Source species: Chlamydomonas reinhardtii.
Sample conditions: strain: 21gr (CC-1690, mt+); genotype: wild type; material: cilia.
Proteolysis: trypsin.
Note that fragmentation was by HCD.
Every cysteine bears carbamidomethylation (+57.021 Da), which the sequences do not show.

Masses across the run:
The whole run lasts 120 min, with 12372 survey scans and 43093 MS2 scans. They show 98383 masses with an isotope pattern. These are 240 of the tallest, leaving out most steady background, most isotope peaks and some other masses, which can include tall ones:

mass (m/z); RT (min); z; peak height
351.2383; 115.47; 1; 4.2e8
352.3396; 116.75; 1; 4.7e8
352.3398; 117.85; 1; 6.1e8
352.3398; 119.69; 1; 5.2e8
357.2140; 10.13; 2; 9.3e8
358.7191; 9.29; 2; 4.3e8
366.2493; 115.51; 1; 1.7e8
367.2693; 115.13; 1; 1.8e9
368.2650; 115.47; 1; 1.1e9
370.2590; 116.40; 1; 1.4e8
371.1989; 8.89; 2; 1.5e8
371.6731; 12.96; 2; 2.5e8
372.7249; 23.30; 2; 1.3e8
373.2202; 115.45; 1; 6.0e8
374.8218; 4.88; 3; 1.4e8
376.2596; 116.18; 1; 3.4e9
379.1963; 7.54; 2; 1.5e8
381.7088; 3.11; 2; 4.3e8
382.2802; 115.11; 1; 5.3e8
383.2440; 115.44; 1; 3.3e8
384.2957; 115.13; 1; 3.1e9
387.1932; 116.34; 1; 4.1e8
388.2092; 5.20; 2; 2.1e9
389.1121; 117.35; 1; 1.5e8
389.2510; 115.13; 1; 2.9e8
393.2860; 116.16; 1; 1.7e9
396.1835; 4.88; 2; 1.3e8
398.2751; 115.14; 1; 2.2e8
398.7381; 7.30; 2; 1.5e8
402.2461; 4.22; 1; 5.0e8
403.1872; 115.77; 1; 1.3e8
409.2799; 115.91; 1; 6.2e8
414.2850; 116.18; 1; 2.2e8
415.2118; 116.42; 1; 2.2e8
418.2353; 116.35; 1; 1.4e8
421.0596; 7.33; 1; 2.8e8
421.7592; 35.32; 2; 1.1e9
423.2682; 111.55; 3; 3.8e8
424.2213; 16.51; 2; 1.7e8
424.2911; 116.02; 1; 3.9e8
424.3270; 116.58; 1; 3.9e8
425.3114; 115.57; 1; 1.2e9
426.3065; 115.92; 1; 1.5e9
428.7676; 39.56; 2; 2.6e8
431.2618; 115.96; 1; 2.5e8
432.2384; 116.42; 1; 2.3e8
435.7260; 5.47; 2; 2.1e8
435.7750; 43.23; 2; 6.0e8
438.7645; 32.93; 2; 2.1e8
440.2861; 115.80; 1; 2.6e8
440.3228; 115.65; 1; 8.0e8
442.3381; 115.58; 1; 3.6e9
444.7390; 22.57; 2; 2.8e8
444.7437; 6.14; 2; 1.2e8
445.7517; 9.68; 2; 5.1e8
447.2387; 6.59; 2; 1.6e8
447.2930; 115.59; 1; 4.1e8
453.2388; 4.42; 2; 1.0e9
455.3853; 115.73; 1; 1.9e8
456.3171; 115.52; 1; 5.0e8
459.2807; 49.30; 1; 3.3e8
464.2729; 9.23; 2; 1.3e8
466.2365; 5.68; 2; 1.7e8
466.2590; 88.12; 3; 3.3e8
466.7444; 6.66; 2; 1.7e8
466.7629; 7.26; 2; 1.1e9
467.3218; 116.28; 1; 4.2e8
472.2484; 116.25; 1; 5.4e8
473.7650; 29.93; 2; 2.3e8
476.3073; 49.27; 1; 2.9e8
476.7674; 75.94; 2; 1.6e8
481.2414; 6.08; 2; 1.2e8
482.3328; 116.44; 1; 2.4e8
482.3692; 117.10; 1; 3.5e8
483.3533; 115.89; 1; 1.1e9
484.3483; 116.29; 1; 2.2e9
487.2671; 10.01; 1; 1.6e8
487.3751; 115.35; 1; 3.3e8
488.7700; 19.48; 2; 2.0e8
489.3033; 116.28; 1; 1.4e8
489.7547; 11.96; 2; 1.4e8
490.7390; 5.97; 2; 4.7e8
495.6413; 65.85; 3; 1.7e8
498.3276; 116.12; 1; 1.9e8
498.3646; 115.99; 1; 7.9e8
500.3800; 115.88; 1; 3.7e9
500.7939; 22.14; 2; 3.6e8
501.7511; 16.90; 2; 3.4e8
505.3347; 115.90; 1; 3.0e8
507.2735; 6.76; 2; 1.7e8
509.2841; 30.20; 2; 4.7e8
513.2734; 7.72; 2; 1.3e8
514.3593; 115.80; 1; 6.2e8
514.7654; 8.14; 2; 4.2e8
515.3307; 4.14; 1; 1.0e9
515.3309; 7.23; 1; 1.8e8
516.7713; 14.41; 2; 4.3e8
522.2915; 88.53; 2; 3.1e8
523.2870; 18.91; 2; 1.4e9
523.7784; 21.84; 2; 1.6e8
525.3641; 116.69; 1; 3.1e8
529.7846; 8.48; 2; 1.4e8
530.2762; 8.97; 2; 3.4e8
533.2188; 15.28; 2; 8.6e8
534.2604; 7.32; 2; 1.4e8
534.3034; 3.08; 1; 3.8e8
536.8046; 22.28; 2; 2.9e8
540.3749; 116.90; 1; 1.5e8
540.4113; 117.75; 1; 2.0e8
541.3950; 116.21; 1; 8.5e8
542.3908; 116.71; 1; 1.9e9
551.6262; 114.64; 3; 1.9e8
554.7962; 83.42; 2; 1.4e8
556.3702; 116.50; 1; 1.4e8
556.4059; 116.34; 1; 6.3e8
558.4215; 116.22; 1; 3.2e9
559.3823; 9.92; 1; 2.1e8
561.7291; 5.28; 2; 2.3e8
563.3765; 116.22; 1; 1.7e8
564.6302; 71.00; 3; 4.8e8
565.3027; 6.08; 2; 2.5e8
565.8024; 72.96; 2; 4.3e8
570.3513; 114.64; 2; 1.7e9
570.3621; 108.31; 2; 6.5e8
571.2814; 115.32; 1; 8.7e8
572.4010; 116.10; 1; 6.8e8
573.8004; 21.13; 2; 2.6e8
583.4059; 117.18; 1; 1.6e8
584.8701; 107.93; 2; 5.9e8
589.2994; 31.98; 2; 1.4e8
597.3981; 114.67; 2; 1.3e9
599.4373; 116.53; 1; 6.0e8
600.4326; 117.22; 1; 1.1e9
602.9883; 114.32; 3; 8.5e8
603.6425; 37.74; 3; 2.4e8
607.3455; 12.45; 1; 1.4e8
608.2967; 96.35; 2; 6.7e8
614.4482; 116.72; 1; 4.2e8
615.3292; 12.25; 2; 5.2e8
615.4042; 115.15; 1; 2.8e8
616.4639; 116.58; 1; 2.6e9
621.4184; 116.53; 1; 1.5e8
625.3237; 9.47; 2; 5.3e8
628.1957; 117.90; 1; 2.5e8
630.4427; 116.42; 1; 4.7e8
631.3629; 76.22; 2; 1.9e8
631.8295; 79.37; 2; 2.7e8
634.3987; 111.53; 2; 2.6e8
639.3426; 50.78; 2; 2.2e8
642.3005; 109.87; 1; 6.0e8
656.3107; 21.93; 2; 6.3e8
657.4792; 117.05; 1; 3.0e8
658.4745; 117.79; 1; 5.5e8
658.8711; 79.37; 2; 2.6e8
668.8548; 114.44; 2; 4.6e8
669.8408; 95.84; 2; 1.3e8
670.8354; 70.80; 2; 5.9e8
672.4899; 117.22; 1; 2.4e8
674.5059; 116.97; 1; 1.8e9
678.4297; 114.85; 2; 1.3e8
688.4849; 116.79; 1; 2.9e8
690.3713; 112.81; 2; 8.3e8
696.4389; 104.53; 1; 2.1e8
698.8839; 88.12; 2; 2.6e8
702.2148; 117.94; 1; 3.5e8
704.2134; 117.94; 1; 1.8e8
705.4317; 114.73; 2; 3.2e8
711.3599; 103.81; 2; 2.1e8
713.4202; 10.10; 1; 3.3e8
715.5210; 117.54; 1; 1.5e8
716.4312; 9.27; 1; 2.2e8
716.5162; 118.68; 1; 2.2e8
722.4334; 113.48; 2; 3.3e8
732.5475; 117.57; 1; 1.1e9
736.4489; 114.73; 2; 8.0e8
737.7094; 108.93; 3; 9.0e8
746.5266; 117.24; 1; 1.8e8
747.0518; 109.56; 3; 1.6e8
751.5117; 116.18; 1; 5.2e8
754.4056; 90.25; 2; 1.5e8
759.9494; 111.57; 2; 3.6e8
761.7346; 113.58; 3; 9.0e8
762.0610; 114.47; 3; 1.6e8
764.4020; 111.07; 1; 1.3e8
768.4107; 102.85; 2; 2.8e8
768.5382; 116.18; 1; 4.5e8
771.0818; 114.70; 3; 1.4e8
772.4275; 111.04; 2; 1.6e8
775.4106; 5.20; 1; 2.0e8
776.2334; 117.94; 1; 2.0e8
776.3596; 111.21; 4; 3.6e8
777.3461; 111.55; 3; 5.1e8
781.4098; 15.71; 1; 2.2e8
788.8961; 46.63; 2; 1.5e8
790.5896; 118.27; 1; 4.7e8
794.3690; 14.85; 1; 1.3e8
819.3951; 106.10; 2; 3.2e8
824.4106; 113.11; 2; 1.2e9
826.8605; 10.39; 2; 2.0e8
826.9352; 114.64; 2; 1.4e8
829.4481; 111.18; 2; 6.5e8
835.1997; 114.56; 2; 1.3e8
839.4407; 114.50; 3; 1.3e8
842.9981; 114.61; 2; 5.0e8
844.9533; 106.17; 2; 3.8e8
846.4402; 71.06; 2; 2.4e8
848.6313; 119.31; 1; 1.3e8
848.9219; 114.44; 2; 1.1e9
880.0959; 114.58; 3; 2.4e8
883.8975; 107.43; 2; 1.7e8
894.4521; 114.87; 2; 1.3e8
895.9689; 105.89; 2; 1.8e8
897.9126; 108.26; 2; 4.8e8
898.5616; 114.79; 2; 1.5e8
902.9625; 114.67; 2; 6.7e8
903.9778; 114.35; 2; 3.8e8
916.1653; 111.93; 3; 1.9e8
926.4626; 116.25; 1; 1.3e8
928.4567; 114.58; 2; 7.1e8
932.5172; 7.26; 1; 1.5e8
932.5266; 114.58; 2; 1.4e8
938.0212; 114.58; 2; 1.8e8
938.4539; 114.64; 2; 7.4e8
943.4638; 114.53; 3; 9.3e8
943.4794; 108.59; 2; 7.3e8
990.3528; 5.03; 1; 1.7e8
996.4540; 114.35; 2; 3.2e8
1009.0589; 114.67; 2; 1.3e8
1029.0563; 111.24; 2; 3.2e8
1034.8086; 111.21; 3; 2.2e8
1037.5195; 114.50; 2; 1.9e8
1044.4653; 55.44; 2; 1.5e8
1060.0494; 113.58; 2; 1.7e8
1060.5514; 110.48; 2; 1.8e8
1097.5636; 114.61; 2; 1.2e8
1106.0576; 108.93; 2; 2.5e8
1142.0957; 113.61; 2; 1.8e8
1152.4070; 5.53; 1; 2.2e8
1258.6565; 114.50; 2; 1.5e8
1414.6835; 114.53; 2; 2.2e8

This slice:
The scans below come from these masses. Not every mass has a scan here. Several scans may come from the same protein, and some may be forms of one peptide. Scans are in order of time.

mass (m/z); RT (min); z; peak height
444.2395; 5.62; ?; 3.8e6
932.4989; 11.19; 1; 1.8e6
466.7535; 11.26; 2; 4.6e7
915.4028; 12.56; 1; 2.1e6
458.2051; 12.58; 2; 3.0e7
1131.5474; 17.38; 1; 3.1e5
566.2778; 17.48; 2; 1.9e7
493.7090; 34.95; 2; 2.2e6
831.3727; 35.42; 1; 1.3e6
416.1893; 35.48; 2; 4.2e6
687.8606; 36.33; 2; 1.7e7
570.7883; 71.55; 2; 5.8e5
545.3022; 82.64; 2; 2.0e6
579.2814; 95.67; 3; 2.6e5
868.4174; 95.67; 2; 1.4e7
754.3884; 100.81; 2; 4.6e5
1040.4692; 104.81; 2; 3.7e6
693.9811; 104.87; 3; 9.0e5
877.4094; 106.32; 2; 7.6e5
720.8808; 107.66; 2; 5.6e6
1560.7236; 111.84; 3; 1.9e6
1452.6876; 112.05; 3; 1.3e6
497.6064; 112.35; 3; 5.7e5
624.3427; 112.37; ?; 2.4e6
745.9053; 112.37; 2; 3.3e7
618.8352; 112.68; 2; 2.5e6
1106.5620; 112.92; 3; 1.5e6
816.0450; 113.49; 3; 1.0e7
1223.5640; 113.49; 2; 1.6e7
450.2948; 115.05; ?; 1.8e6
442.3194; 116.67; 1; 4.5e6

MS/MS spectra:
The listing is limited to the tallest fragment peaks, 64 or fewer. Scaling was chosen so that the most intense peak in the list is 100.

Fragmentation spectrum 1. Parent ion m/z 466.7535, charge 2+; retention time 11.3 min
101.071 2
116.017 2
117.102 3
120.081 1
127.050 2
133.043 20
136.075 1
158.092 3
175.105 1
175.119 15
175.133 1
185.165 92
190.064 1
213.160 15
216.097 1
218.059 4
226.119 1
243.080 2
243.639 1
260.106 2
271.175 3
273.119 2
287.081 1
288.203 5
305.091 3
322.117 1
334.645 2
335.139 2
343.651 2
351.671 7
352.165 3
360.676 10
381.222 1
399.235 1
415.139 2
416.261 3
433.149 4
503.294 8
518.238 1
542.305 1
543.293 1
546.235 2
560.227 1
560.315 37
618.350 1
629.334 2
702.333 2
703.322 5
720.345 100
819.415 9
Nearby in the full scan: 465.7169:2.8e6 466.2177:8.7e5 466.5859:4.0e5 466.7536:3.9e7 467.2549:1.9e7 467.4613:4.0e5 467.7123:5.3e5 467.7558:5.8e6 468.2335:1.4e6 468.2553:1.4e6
Leading candidate: LVCGSQIR, high
What each peak is:
- y6+, 720.345
- a2+, 185.165
- y5+, 560.315
- immonium C(cam), 133.043
- b2+, 213.160
- y1+, 175.119
- y6++, 360.676
- y7+, 819.415
- y4+, 503.294
- y6-H2O++, 351.671
- y6-NH3+, 703.322
- y2+, 288.203
- internal CG, 218.059
- internal CGSQ, 433.149
- y6-NH3++, 352.165
- y3+, 416.261
- y2-NH3+, 271.175
- internal CGS, 305.091
- y1-NH3+, 158.092
- internal VC, 260.106
- internal GSQ, 273.119
- y6-H2O+, 702.333
- immonium Q, 101.071
- internal CGS-H2O, 287.081
- internal CG-CO, 190.064
- y5-H2O+, 542.305
- internal SQ, 216.097
- y3-NH3+, 399.235
- y5-NH3+, 543.293
- y4-NH3++, 243.639

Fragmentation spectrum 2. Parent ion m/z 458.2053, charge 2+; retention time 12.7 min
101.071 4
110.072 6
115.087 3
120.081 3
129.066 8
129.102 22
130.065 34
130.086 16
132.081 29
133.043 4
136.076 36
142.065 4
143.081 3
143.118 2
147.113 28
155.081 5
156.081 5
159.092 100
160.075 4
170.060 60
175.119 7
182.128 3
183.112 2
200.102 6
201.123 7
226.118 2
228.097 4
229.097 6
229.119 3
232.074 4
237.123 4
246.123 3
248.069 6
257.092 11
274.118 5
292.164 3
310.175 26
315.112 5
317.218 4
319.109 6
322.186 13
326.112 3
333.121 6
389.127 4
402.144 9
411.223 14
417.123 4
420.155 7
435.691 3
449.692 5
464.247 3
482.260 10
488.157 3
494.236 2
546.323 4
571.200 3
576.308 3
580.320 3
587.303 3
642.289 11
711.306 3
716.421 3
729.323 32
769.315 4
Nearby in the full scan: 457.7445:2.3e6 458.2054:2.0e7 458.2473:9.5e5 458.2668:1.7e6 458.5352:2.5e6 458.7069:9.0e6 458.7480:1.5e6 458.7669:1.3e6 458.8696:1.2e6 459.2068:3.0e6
Leading candidate: WSCATYK, high
What each peak is:
- immonium W, 159.092
- immonium Y, 136.076
- y6+, 729.323
- y1+, 147.113
- y2+, 310.175
- y1-H2O+, 129.102
- y1-NH3+, 130.086
- y3+, 411.223
- y5+, 642.289
- y4+, 482.260
- internal SCAT, 420.155
- internal SC, 248.069
- internal CAT, 333.121
- internal SCA, 319.109
- p-NH3++, 449.692
- internal CAT-H2O, 315.112
- b2+, 274.118
- immonium C(cam), 133.043
- internal CA, 232.074
- a2+, 246.123
- y2-H2O+, 292.164
- y6-H2O+, 711.306
- y4-H2O+, 464.247

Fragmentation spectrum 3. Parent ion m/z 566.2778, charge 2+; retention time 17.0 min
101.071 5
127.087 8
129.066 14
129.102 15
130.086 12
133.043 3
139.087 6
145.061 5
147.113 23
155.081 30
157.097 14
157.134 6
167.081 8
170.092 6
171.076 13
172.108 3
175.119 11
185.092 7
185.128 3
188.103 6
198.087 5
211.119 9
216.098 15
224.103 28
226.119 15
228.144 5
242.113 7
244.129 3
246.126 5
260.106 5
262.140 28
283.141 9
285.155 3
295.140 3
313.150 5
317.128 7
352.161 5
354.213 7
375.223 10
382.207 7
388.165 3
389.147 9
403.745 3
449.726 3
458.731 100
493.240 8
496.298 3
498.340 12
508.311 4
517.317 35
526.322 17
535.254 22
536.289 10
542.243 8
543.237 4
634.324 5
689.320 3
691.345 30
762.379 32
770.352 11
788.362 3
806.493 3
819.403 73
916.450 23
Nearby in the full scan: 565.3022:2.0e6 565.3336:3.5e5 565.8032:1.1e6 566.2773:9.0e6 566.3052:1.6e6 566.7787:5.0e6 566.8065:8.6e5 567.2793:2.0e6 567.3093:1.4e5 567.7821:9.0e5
Leading candidate: AGSPGAGVCIDK, high
What each peak is:
- y9++, 458.731
- y8+, 819.403
- y7+, 762.379
- internal PG, 155.081
- y6+, 691.345
- internal GSP-H2O, 224.103
- y2+, 262.140
- y9+, 916.450
- y1+, 147.113
- y4+, 535.254
- internal PGA, 226.119
- b3+, 216.098
- y1-H2O+, 129.102
- internal GV, 157.097
- b2+, 129.066
- y1-NH3+, 130.086
- y3+, 375.223
- internal PGAG, 283.141
- internal CID, 389.147
- y10-H2O++, 493.240
- internal PG-CO, 127.087
- internal SP-H2O, 167.081
- internal GVC, 317.128
- internal SP, 185.092
- internal PGAGV, 382.207
- internal GSP, 242.113
- a3+, 188.103
- internal VC, 260.106
- a2+, 101.071
- y5+, 634.324
- internal GS, 145.061
- b5-H2O+, 352.161
- b4+, 313.150
- b3-H2O+, 198.087
- a4+, 285.155
- b4-H2O+, 295.140
- y2-H2O+, 244.129
- y9-H2O++, 449.726
- immonium C(cam), 133.043
- internal AGVC, 388.165

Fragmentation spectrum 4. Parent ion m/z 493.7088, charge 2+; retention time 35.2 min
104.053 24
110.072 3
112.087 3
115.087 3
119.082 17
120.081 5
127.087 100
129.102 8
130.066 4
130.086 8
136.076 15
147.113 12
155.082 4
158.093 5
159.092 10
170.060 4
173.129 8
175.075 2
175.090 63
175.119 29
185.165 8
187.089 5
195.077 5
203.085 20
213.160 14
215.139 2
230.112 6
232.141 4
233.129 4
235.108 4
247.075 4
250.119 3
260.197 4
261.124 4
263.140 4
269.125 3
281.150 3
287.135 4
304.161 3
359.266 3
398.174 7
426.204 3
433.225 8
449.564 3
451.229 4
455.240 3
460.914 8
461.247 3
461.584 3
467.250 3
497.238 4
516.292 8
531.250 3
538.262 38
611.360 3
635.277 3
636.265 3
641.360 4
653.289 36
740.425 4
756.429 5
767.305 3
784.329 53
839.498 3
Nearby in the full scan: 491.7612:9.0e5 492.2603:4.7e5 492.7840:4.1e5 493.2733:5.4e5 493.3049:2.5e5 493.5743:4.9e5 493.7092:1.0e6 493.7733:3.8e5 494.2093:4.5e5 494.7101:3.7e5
Leading candidate: AMMDSFER, high
What each peak is:
- a2+, 175.090
- y6+, 784.329
- y4+, 538.262
- y5+, 653.289
- y1+, 175.119
- immonium M, 104.053
- b2+, 203.085
- immonium F, 120.081
- y1-NH3+, 158.093
- y2-NH3+, 287.135
- internal SF, 235.108
- y3+, 451.229
- y4-NH3++, 261.124
- internal MD, 247.075
- y5-H2O+, 635.277
- immonium R-NH3, 112.087
- y6-NH3+, 767.305
- y2+, 304.161
- y5-NH3+, 636.265

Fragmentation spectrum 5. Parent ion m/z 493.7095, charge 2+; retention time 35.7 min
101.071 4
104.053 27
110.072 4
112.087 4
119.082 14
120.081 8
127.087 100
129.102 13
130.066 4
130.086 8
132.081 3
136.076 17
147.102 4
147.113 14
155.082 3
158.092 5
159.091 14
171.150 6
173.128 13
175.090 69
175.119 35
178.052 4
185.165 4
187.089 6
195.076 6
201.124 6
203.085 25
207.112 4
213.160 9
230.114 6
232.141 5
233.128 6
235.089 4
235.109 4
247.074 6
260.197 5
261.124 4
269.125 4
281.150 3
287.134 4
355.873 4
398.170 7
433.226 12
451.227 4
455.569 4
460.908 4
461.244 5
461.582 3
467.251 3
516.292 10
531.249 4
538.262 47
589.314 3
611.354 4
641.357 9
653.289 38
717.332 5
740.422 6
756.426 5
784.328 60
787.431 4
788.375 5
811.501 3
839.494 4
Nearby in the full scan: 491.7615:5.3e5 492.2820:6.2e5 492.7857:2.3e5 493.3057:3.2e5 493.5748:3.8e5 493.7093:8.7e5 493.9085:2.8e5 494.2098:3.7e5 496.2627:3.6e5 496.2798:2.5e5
Same precursor as scan 4. The peaks in common include that scan's b2+, y1+, y3+, y4+, y5+ and y6+.
Leading candidate: AMMDSFER, high
What each peak is:
- a2+, 175.090
- y6+, 784.328
- y4+, 538.262
- y5+, 653.289
- y1+, 175.119
- immonium M, 104.053
- b2+, 203.085
- immonium F, 120.081
- internal MD, 247.074
- y1-NH3+, 158.092
- y3+, 451.227
- internal SF-CO, 207.112
- internal SF, 235.109
- y4-NH3++, 261.124
- immonium R-NH3, 112.087
- y2-NH3+, 287.134

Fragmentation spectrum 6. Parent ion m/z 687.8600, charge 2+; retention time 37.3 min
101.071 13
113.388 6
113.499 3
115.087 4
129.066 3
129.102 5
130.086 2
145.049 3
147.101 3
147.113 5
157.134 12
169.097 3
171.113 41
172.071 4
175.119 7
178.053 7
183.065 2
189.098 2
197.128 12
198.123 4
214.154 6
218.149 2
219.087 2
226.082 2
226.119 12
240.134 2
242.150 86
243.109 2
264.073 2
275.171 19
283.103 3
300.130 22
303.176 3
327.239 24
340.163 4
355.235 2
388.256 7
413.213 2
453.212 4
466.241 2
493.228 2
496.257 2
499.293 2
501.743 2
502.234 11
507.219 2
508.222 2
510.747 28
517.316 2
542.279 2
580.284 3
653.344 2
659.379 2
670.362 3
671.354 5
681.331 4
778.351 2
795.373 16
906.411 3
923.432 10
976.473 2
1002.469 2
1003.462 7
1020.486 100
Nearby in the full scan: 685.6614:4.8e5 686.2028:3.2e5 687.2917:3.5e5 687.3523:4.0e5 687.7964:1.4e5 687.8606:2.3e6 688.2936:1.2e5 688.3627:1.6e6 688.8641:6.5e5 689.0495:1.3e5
Leading candidate: LGAIPQNTNYQR, high
What each peak is:
- y8+, 1020.486
- b3+, 242.150
- b2+, 171.113
- y8++, 510.747
- a4+, 327.239
- y6+, 795.373
- immonium Q, 101.071
- internal PQ, 226.119
- y8-NH3++, 502.234
- y7+, 923.432
- y1+, 175.119
- y8-NH3+, 1003.462
- a3+, 214.154
- y5+, 681.331
- y7-H2O++, 453.212
- internal PQ-CO, 198.123
- internal PQN, 340.163
- y2+, 303.176
- y7-NH3+, 906.411
- internal GA, 129.066
- y4+, 580.284
- b4+, 355.235
- y6-NH3+, 778.351
- y3+, 466.241
- y8-H2O+, 1002.469
- internal QN, 243.109
- internal TNYQ, 507.219
- y8-H2O++, 501.743

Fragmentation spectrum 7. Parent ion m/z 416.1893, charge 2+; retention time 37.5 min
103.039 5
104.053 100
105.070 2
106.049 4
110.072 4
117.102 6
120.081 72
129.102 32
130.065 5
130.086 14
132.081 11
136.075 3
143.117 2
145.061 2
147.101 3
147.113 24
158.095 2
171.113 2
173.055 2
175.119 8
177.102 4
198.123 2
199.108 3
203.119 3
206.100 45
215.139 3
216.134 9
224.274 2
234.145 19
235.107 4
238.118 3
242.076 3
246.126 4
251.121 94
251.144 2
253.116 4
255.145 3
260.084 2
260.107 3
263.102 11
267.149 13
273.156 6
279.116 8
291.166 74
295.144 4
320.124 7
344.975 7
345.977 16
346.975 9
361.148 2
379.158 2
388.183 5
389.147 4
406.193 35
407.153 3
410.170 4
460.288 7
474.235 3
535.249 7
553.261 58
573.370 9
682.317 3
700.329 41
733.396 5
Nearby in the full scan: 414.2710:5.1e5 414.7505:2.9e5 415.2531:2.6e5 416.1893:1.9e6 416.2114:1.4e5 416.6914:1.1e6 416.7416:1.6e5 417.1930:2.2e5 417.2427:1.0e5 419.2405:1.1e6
Leading candidate: MFFDGSK, high
What each peak is:
- immonium M, 104.053
- a2+, 251.121
- y3+, 291.166
- immonium F, 120.081
- y5+, 553.261
- y6+, 700.329
- y4+, 406.193
- y1-H2O+, 129.102
- y1+, 147.113
- y2+, 234.145
- y1-NH3+, 130.086
- internal FF-CO, 267.149
- internal FD, 263.102
- y2-H2O+, 216.134
- b2+, 279.116
- y5-H2O+, 535.249
- internal FDG, 320.124
- y3-H2O+, 273.156
- y4-H2O+, 388.183
- internal FFD, 410.170
- internal FF, 295.144
- internal FD-CO, 235.107
- internal FDGS, 407.153
- y6-H2O+, 682.317
- internal DG, 173.055
- internal GS, 145.061

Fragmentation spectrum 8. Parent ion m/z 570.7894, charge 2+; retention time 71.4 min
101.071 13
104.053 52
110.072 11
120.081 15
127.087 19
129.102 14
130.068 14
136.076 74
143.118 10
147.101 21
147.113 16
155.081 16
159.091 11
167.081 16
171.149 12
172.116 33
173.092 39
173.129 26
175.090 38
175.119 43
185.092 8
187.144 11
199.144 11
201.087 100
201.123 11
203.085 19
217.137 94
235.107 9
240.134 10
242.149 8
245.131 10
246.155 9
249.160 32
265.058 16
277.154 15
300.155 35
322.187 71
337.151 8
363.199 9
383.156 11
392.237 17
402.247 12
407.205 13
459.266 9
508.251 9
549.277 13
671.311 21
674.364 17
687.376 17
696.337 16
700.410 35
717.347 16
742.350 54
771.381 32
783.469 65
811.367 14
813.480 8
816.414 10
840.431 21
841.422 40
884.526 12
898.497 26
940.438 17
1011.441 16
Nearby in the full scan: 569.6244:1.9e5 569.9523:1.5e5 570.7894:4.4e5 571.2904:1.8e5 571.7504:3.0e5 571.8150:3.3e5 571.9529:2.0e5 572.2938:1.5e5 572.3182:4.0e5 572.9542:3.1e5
Leading candidate: AEVVAYADFR, high
What each peak is:
- b2+, 201.087
- immonium Y, 136.076
- y2+, 322.187
- y6+, 742.350
- y1+, 175.119
- y7+, 841.422
- a2+, 173.092
- b3+, 300.155
- y5+, 671.311
- immonium F, 120.081
- y4+, 508.251

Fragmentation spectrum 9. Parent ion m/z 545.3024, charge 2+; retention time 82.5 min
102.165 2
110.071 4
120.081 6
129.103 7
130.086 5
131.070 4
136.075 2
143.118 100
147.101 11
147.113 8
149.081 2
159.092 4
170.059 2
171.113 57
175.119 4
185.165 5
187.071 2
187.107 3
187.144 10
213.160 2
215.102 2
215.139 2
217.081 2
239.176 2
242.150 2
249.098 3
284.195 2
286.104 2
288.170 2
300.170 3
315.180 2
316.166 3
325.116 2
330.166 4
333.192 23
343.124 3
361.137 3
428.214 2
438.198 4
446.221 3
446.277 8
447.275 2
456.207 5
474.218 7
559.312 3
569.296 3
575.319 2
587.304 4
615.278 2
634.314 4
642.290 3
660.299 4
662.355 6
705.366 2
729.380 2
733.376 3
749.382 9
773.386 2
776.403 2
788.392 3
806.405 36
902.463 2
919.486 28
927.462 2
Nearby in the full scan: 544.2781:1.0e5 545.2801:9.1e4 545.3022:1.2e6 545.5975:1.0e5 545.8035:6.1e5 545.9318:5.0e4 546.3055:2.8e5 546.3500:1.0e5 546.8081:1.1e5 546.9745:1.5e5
Leading candidate: AVLGSSELWK, high
What each peak is:
- a2+, 143.118
- b2+, 171.113
- y7+, 806.405
- y8+, 919.486
- y2+, 333.192
- y6+, 749.382
- y3+, 446.277
- y1+, 147.113
- y1-H2O+, 129.103
- y5+, 662.355
- internal VL-CO, 185.165
- y1-NH3+, 130.086
- immonium W, 159.092
- internal SEL, 330.166
- internal GSSE, 361.137
- internal LW, 300.170
- y2-NH3+, 316.166
- y7-H2O+, 788.392
- y4+, 575.319
- y2-H2O+, 315.180
- internal VL, 213.160
- internal SE, 217.081
- b3+, 284.195
- y8-NH3+, 902.463

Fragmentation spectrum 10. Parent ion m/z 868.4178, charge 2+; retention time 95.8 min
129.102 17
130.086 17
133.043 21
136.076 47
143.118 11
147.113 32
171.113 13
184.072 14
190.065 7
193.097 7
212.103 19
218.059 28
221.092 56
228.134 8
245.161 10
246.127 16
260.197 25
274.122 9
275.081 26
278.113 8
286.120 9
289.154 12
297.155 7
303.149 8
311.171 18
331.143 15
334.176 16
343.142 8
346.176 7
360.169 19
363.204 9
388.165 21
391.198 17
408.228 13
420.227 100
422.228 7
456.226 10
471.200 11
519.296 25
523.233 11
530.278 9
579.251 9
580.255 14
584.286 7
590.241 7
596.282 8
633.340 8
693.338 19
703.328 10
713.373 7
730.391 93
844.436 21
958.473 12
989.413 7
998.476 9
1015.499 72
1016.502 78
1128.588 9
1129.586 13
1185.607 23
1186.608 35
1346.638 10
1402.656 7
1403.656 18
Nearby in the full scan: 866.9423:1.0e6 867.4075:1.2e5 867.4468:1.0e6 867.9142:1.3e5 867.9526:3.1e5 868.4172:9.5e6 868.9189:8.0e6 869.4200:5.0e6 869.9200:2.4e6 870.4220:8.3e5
Leading candidate: YGLGCGIGNNPNVCLK, high
What each peak is:
- y3+, 420.227
- y6+, 730.391
- y9+ isotope, 1016.502
- y9+, 1015.499
- b2+, 221.092
- immonium Y, 136.076
- y1+, 147.113
- internal GC, 218.059
- internal GCG, 275.081
- y4+, 519.296
- y2+, 260.197
- y11+, 1185.607
- immonium C(cam), 133.043
- internal GLGC, 388.165
- y7+, 844.436
- internal NP, 212.103
- internal PNV, 311.171
- y1-H2O+, 129.102
- b4+, 391.198
- y1-NH3+, 130.086
- b3+, 334.176
- internal CL-CO, 246.127
- internal LGC, 331.143
- internal GL, 171.113
- y8+, 958.473
- internal GL-CO, 143.118
- internal PNVC, 471.200
- b7-H2O+, 703.328
- y10+, 1128.588
- y9-NH3+, 998.476
- internal CL, 274.122
- a4+, 363.204
- internal GLG, 228.134
- y5+, 633.340
- b10-NH3+, 989.413
- b6-H2O+, 590.241
- y13+, 1402.656
- internal GC-CO, 190.065
- internal PNVCL, 584.286
- a2+, 193.097

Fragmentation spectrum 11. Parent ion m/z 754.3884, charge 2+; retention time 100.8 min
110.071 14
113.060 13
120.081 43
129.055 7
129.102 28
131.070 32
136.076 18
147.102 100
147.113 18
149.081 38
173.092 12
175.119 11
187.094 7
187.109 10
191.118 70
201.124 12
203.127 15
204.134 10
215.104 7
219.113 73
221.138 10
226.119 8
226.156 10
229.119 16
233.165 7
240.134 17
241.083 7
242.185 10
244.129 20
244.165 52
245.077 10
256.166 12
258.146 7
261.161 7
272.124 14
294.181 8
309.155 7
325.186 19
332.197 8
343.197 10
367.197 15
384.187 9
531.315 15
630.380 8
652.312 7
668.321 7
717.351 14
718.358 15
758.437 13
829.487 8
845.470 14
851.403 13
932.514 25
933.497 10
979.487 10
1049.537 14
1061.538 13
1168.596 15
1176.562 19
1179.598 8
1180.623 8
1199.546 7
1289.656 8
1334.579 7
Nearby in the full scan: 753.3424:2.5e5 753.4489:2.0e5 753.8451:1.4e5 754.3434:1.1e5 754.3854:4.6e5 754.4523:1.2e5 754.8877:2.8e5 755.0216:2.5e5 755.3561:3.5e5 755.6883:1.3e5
Leading candidate: AFLDESSGAVSSLPK, high
What each peak is:
- b2+, 219.113
- a2+, 191.118
- y2+, 244.165
- immonium F, 120.081
- y1-H2O+, 129.102
- y10+, 932.514
- y12+, 1176.562
- y1+, 147.113
- internal AVS-H2O, 240.134
- y5+, 531.315
- y9+, 845.470
- y8+, 758.437
- y11+, 1061.538
- y2-H2O+, 226.156
- y6+, 630.380
- b3+, 332.197
- y13+, 1289.656
- internal AVS, 258.146

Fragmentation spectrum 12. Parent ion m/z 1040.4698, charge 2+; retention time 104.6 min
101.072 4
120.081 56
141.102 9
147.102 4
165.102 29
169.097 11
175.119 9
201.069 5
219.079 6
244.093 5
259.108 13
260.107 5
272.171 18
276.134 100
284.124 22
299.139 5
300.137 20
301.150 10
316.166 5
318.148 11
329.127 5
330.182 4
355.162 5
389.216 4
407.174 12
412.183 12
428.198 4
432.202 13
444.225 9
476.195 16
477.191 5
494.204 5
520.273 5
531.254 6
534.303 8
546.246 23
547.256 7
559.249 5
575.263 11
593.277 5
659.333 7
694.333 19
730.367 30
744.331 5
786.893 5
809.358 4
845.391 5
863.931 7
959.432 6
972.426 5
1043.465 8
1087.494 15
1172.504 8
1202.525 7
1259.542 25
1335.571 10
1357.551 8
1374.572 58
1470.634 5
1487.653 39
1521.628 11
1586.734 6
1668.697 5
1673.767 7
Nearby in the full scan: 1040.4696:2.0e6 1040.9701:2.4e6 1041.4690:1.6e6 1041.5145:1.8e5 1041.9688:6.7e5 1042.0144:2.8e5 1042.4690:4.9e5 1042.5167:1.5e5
Leading candidate: FQMSVIN[+0.9840]GDQNDAINCPR, high
What each peak is:
- b2+, 276.134
- y12+, 1374.572
- immonium F, 120.081
- y13+, 1487.653
- y6+, 730.367
- y11+, 1259.542
- y4+, 546.246
- internal MSV-H2O, 300.137
- y2+, 272.171
- b4-H2O+, 476.195
- y9+, 1087.494
- b2-NH3+, 259.108
- y3+, 432.202
- b3+, 407.174
- b5-H2O+, 575.263
- internal MSV, 318.148
- y1+, 175.119
- y12-NH3+, 1357.551
- y5+, 659.333
- y15+, 1673.767
- y10+, 1202.525
- internal MS, 219.079
- y14+, 1586.734
- y8+, 959.432
- y7+, 845.391
- internal QM, 260.107
- y13++, 744.331
- internal DQ, 244.093
- y13-NH3+, 1470.634
- internal MS-H2O, 201.069
- b4+, 494.204
- b5+, 593.277
- immonium Q, 101.072

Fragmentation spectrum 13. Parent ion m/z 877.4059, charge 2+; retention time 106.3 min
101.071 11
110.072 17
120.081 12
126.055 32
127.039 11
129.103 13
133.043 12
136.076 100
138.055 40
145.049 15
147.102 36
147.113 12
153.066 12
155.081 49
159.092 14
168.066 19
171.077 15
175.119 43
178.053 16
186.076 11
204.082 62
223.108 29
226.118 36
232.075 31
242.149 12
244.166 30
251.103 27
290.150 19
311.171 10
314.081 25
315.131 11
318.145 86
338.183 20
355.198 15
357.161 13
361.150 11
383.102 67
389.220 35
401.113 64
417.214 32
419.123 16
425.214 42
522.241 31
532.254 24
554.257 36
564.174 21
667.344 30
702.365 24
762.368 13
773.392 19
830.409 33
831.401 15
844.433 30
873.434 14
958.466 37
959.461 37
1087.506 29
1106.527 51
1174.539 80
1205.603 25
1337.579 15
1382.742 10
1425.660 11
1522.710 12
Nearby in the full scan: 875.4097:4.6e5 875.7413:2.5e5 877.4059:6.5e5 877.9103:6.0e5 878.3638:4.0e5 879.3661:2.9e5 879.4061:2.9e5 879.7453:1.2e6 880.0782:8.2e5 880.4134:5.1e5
Leading candidate: CAPGYVFDAAGICQPK, high
What each peak is:
- immonium Y, 136.076
- internal PGY, 318.145
- a2+, 204.082
- y10+, 1106.527
- y9+, 959.461
- internal APG, 226.118
- internal PGYV, 417.214
- b2+, 232.075
- y8+, 844.433
- y2+, 244.166
- y11+, 1205.603
- y4+, 532.254
- y6+, 702.365
- y7+, 773.392
- y3-NH3+, 355.198
- y1-H2O+, 129.103
- immonium F, 120.081
- a1+, 133.043
- y1+, 147.113
- internal AGI, 242.149
- immonium Q, 101.071
- internal DAAG, 315.131
- y13+, 1425.660

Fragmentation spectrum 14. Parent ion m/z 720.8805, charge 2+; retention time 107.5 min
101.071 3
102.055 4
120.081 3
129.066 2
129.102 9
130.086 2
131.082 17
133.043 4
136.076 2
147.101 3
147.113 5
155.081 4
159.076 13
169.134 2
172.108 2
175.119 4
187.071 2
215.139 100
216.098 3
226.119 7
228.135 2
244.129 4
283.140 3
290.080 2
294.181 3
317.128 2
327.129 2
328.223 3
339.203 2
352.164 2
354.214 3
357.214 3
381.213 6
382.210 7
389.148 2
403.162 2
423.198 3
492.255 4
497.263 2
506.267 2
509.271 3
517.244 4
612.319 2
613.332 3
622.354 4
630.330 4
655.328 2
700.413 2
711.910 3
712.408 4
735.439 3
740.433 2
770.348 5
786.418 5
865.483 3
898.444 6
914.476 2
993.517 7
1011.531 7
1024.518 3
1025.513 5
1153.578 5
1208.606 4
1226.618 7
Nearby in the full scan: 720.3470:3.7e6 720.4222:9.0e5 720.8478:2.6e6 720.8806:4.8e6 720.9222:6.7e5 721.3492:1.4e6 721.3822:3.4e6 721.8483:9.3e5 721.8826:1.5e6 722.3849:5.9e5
Against scan 3, this peptide measures about 309.21 Da heavier. The peaks in common include scan 3's b2+ and b3+. Shifted by that mass, divided by the ion's charge: scan 3's y9++ to 613.332 (y12++ here).
Leading candidate: AGSPGAGVCIDKLPV, fairly high
What each peak is:
- y2+, 215.139
- internal PGAGV, 382.210
- internal PGA, 226.119
- b13+, 1226.618
- immonium C(cam), 133.043
- b13-H2O+, 1208.606
- internal CIDK, 517.244
- internal PGAG, 283.140
- b3+, 216.098
- internal IDK, 357.214
- y12++, 613.332
- y3+, 328.223
- b6-H2O+, 423.198
- a2+, 101.071
- b5-H2O+, 352.164
- internal GVC, 317.128
- b2+, 129.066
- internal AGV, 228.135
- internal CID, 389.148
Likely also present: SAEGACELLQSFK, 2+, precursor 720.35. Ions: y1+ 147.113, b2+ 159.076, y2+ 294.181, y3+ 381.213, y4+ 509.271, y5+ 622.354, y6+ 735.439, y8+ 1024.518

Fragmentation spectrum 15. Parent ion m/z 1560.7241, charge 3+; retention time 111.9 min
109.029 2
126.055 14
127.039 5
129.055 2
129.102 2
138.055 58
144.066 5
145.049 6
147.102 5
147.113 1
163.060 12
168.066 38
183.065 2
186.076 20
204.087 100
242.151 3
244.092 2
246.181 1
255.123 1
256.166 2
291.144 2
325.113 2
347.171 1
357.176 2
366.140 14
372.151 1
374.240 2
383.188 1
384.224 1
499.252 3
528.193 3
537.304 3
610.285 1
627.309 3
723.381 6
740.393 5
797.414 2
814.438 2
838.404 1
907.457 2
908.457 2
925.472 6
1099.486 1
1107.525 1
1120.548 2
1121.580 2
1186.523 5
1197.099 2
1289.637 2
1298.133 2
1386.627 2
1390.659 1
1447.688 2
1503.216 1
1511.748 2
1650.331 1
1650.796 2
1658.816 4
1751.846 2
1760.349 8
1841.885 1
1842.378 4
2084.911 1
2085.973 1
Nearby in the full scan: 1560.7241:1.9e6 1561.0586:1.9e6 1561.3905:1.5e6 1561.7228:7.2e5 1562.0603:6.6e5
Leading candidate: not identified

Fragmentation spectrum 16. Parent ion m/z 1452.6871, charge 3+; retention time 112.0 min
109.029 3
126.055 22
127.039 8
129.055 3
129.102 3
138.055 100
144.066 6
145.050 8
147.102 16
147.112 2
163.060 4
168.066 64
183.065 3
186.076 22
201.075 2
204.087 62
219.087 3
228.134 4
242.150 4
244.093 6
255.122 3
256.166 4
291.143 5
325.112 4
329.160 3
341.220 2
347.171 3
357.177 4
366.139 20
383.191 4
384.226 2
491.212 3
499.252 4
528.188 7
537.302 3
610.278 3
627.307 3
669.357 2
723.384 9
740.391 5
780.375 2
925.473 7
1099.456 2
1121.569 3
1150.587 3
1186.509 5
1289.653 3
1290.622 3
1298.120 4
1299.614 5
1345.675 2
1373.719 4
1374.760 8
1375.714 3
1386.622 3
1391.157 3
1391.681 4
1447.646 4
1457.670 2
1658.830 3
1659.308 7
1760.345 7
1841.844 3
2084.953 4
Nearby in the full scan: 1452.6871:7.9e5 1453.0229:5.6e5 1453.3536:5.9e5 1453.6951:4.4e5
Leading candidate: AALQDQLGQPVSVKPNVNASISCTDWYQVK carrying about 1038 Da of N-glycan of unsettled composition, taking the precursor as the M+1 isotope peak, fairly high
What each peak is:
- HexNAc fragment, 138.055
- HexNAc-2H2O, 168.066
- HexNAc, 204.087
- HexNAc-H2O, 186.076
- HexHexNAc, 366.139
- y5+, 723.384
- Y1++, 1760.345
- Hex2HexNAc, 528.188
- b9+, 925.473
- HexNAc fragment, 144.066
- internal QD, 244.093
- b7+, 740.391
- y9+, 1186.509
- y10+, 1299.614
- internal QV, 228.134
- internal LQ, 242.150
- b3+, 256.166
- internal LQD, 357.177
- b5+, 499.252
- y4+, 537.302
- Y0++, 1658.830
- b6+, 627.307
- y1-H2O+, 129.102
- y11+, 1386.622
- b6-NH3+, 610.278
- y1+, 147.112
- y24++, 1345.675
- b4+, 384.226
- b8-NH3+, 780.375
- y12+, 1457.670

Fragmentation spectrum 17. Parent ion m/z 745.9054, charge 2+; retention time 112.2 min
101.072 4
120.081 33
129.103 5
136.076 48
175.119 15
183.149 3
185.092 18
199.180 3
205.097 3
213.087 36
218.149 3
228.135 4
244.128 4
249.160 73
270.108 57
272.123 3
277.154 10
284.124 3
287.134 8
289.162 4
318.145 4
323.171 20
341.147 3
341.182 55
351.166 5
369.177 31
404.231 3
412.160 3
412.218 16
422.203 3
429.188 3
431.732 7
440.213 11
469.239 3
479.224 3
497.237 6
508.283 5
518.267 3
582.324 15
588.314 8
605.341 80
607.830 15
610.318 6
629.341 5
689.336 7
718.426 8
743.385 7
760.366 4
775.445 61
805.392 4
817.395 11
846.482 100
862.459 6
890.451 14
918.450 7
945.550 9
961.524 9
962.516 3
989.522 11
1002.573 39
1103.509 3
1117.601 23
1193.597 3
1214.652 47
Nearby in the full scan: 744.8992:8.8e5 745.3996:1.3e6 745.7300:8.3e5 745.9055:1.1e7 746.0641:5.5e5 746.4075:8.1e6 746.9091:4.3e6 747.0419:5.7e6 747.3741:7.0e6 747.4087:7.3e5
Leading candidate: YIPDGVAGLPGYIR, high
What each peak is:
- y8+, 846.482
- y5+, 605.341
- a2+, 249.160
- y7+, 775.445
- internal PDG, 270.108
- immonium Y, 136.076
- y12+, 1214.652
- y10+, 1002.573
- internal PD, 213.087
- internal PDGV, 369.177
- y11+, 1117.601
- internal PD-CO, 185.092
- y1+, 175.119
- y12++, 607.830
- internal PDGVA, 440.213
- b2+, 277.154
- y9+, 945.550
- y5-NH3+, 588.314
- y6+, 718.426
- internal PDGVAG, 497.237
- y4+, 508.283
- internal GVA, 228.135
- internal PGY, 318.145
- internal DGV, 272.123

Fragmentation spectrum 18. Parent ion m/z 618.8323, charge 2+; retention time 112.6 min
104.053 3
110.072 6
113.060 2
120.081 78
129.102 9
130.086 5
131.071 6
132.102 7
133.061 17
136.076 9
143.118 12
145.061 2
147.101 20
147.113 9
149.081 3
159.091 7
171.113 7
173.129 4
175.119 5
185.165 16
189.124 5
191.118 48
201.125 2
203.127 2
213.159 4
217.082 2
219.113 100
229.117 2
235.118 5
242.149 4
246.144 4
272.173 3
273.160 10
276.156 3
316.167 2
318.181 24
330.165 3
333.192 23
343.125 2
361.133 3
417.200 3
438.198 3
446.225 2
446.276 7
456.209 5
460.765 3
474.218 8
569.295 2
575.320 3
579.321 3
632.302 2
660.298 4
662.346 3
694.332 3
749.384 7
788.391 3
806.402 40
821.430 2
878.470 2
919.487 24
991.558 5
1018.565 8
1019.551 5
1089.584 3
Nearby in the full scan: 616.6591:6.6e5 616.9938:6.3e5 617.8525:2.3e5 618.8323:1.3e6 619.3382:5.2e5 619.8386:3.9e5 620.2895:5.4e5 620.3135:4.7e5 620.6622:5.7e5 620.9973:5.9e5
Against scan 9, the neutral mass is about 147.06 Da heavier. Recurring here: scan 9's y1+, y2+, y3+, y6+, y7+ and y8+. Shifted by that mass: scan 9's b2+ to 318.181 (b3+ here).
Leading candidate: FAVLGSSELWK, fairly high
What each peak is:
- b2+, 219.113
- immonium F, 120.081
- a2+, 191.118
- y7+, 806.402
- b3+, 318.181
- y8+, 919.487
- y2+, 333.192
- internal VL-CO, 185.165
- internal AV-CO, 143.118
- y1+, 147.113
- y1-H2O+, 129.102
- y9+, 1018.565
- y3+, 446.276
- immonium W, 159.091
- internal AV, 171.113
- y6+, 749.384
- y1-NH3+, 130.086
- internal VL, 213.159
- b7+, 662.346
- internal SEL, 330.165
- y10+, 1089.584
- y7-H2O+, 788.391
- internal GSSE, 361.133
- b6+, 575.320
- internal SSEL, 417.200
- y2-NH3+, 316.167
- internal SE, 217.082
- internal GS, 145.061

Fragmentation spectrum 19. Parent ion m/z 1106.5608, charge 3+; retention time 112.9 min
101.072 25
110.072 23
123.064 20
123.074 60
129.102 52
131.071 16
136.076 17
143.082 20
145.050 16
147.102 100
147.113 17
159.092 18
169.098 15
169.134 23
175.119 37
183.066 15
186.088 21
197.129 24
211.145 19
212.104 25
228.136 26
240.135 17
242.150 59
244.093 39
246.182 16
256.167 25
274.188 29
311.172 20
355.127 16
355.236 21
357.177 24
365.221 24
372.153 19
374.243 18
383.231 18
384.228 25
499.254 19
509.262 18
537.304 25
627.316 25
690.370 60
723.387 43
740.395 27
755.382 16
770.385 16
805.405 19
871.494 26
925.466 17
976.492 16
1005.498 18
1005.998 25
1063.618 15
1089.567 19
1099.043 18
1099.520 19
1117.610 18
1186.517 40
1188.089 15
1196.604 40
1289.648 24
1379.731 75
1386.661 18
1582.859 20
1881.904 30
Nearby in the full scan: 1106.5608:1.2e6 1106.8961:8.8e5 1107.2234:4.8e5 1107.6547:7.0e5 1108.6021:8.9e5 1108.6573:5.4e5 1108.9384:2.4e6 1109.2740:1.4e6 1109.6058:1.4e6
Leading candidate: AALQDQLGQPVSVKPNVNASISCTDWYQVK picked at isotope +1, fairly high
What each peak is:
- y1-H2O+, 129.102
- y5+, 723.387
- y9+, 1186.517
- y21++, 1196.604
- y16+, 1881.904
- b7+, 740.395
- y17++ isotope, 1005.998
- b6+, 627.316
- b3+, 256.167
- immonium Q, 101.072
- y4+, 537.304
- b4+, 384.228
- internal LQD, 357.177
- b2+, 143.082
- internal PNV, 311.172
- b5+, 499.254
- internal QDQ, 372.153
- y11+, 1386.661
- y3+, 374.243
- immonium W, 159.092
- internal PVSV, 383.231
- y17++, 1005.498
- immonium Y, 136.076
- b9+, 925.466
- y1+, 147.113
- y2+, 246.182
- y21-NH3++, 1188.089

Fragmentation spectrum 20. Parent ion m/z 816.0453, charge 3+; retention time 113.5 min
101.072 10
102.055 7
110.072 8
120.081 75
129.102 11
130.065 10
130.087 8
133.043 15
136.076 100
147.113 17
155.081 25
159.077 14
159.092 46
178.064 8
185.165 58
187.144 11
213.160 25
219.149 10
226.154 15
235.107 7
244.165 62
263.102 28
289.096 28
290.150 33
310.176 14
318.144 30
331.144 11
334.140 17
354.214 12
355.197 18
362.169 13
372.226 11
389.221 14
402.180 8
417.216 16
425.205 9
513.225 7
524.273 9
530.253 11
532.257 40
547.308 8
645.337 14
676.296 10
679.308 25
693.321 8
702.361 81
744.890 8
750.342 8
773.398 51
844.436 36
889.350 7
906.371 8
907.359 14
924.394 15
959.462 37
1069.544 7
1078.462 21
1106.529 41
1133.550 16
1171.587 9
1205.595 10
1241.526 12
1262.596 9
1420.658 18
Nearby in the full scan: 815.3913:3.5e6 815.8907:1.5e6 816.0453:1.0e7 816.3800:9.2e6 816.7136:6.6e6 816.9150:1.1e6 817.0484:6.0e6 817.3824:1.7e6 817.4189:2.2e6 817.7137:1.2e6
Relative to scan 13, the neutral mass is about 692.32 Da heavier. The peaks in common include scan 13's y2+, y4+, y6+, y7+, y8+, y9+, y10+ and y11+. Moved by the same mass: scan 13's b2+ to 924.394 (b8+ here).
Leading candidate: TSLNNYCAPGYVFDAAGICQPK, high
What each peak is:
- immonium Y, 136.076
- y6+, 702.361
- immonium F, 120.081
- y2+, 244.165
- y7+, 773.398
- y10+, 1106.529
- y4+, 532.257
- y9+, 959.462
- y8+, 844.436
- internal PGY, 318.144
- internal CQ, 289.096
- internal FD, 263.102
- internal PG, 155.081
- internal PGYVFD, 679.308
- b10+, 1078.462
- y3-NH3+, 355.197
- internal FDA, 334.140
- y1+, 147.113
- internal PGYV, 417.216
- b8+, 924.394
- immonium C(cam), 133.043
- y2-H2O+, 226.154
- b8-NH3+, 907.359
- y5+, 645.337
- internal VFD, 362.169
- y3-H2O+, 354.214
- b11+, 1241.526
- b5+, 530.253
- y1-H2O+, 129.102
- y3+, 372.226
- internal GIC, 331.144
- y11+, 1205.595
- b6-NH3+, 676.296
- immonium Q, 101.072
- b6+, 693.321
- y1-NH3+, 130.087
- internal ICQ, 402.180
- b8-H2O+, 906.371
- internal FD-CO, 235.107
- b5-NH3+, 513.225

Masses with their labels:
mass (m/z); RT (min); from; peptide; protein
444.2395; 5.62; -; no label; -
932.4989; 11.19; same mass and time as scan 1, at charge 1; LVCGSQIR; Pherophorin domain-containing protein (A0A2K3DMI5)
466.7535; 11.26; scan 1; LVCGSQIR; Pherophorin domain-containing protein (A0A2K3DMI5)
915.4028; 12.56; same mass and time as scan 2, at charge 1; WSCATYK; Pherophorin domain-containing protein (A0A2K3DMI5)
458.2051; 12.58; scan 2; WSCATYK; Pherophorin domain-containing protein (A0A2K3DMI5)
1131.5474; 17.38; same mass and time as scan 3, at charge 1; AGSPGAGVCIDK; Pherophorin domain-containing protein (A0A2K3DMI5)
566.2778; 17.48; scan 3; AGSPGAGVCIDK; Pherophorin domain-containing protein (A0A2K3DMI5)
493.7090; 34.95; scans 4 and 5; AMMDSFER; Pherophorin domain-containing protein (A0A2K3DMI5)
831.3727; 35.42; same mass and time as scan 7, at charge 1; MFFDGSK; Pherophorin domain-containing protein (A0A2K3DMI5)
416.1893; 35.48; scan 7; MFFDGSK; Pherophorin domain-containing protein (A0A2K3DMI5)
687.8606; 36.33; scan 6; LGAIPQNTNYQR; Pherophorin domain-containing protein (A0A2K3DMI5)
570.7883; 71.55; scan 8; AEVVAYADFR; Obg-like ATPase 1 (A8I882)
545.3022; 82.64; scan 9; AVLGSSELWK; Pherophorin domain-containing protein (A0A2K3DMI5)
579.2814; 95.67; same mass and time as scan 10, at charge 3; YGLGCGIGNNPNVCLK; Pherophorin domain-containing protein (A0A2K3DMI5)
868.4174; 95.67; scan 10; YGLGCGIGNNPNVCLK; Pherophorin domain-containing protein (A0A2K3DMI5)
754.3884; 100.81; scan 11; AFLDESSGAVSSLPK; Obg-like ATPase 1 (A8I882)
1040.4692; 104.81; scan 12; FQMSVIN[+0.9840]GDQNDAINCPR; Pherophorin domain-containing protein (A0A2K3DMI5)
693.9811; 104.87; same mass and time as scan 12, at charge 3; FQMSVIN[+0.9840]GDQNDAINCPR; Pherophorin domain-containing protein (A0A2K3DMI5)
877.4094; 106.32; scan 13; CAPGYVFDAAGICQPK; Pherophorin domain-containing protein (A0A2K3DMI5)
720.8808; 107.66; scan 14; AGSPGAGVCIDKLPV; Pherophorin domain-containing protein (A0A2K3DMI5)
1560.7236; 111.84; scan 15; no label; -
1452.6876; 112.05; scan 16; AALQDQLGQPVSVKPNVNASISCTDWYQVK, glycosylated (about 1038 Da of glycan, composition uncertain), taking the precursor as the M+1 isotope peak; Pherophorin domain-containing protein (A0A2K3DMI5)
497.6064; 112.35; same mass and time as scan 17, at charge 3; YIPDGVAGLPGYIR; Pherophorin domain-containing protein (A0A2K3DMI5)
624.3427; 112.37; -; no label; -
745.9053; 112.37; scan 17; YIPDGVAGLPGYIR; Pherophorin domain-containing protein (A0A2K3DMI5)
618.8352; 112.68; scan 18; FAVLGSSELWK; Pherophorin domain-containing protein (A0A2K3DMI5)
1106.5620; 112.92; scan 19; AALQDQLGQPVSVKPNVNASISCTDWYQVK picked at isotope +1; Pherophorin domain-containing protein (A0A2K3DMI5)
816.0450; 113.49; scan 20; TSLNNYCAPGYVFDAAGICQPK; Pherophorin domain-containing protein (A0A2K3DMI5)
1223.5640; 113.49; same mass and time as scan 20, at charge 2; TSLNNYCAPGYVFDAAGICQPK; Pherophorin domain-containing protein (A0A2K3DMI5)
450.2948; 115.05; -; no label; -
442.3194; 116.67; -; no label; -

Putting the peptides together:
- Scans 1, 2, 3, 4, 5, 6, 7, 9, 10, 12, 13, 14, 16, 17, 18, 19 and 20: 15 peptides of Pherophorin domain-containing protein (CHLRE_06g258800v5, A0A2K3DMI5). These scans cover residues 204-232, 405-420, 445-451, 475-485, 564-589, 856-873, 880-887, 1136-1165, 1203-1210 and 1245-1259 of its 1259 residues.
- Scans 8 and 11: 2 peptides of Obg-like ATPase 1 (CHLRE_02g083600v5, A8I882). These scans cover residues 285-299 and 350-359 of its 403 residues.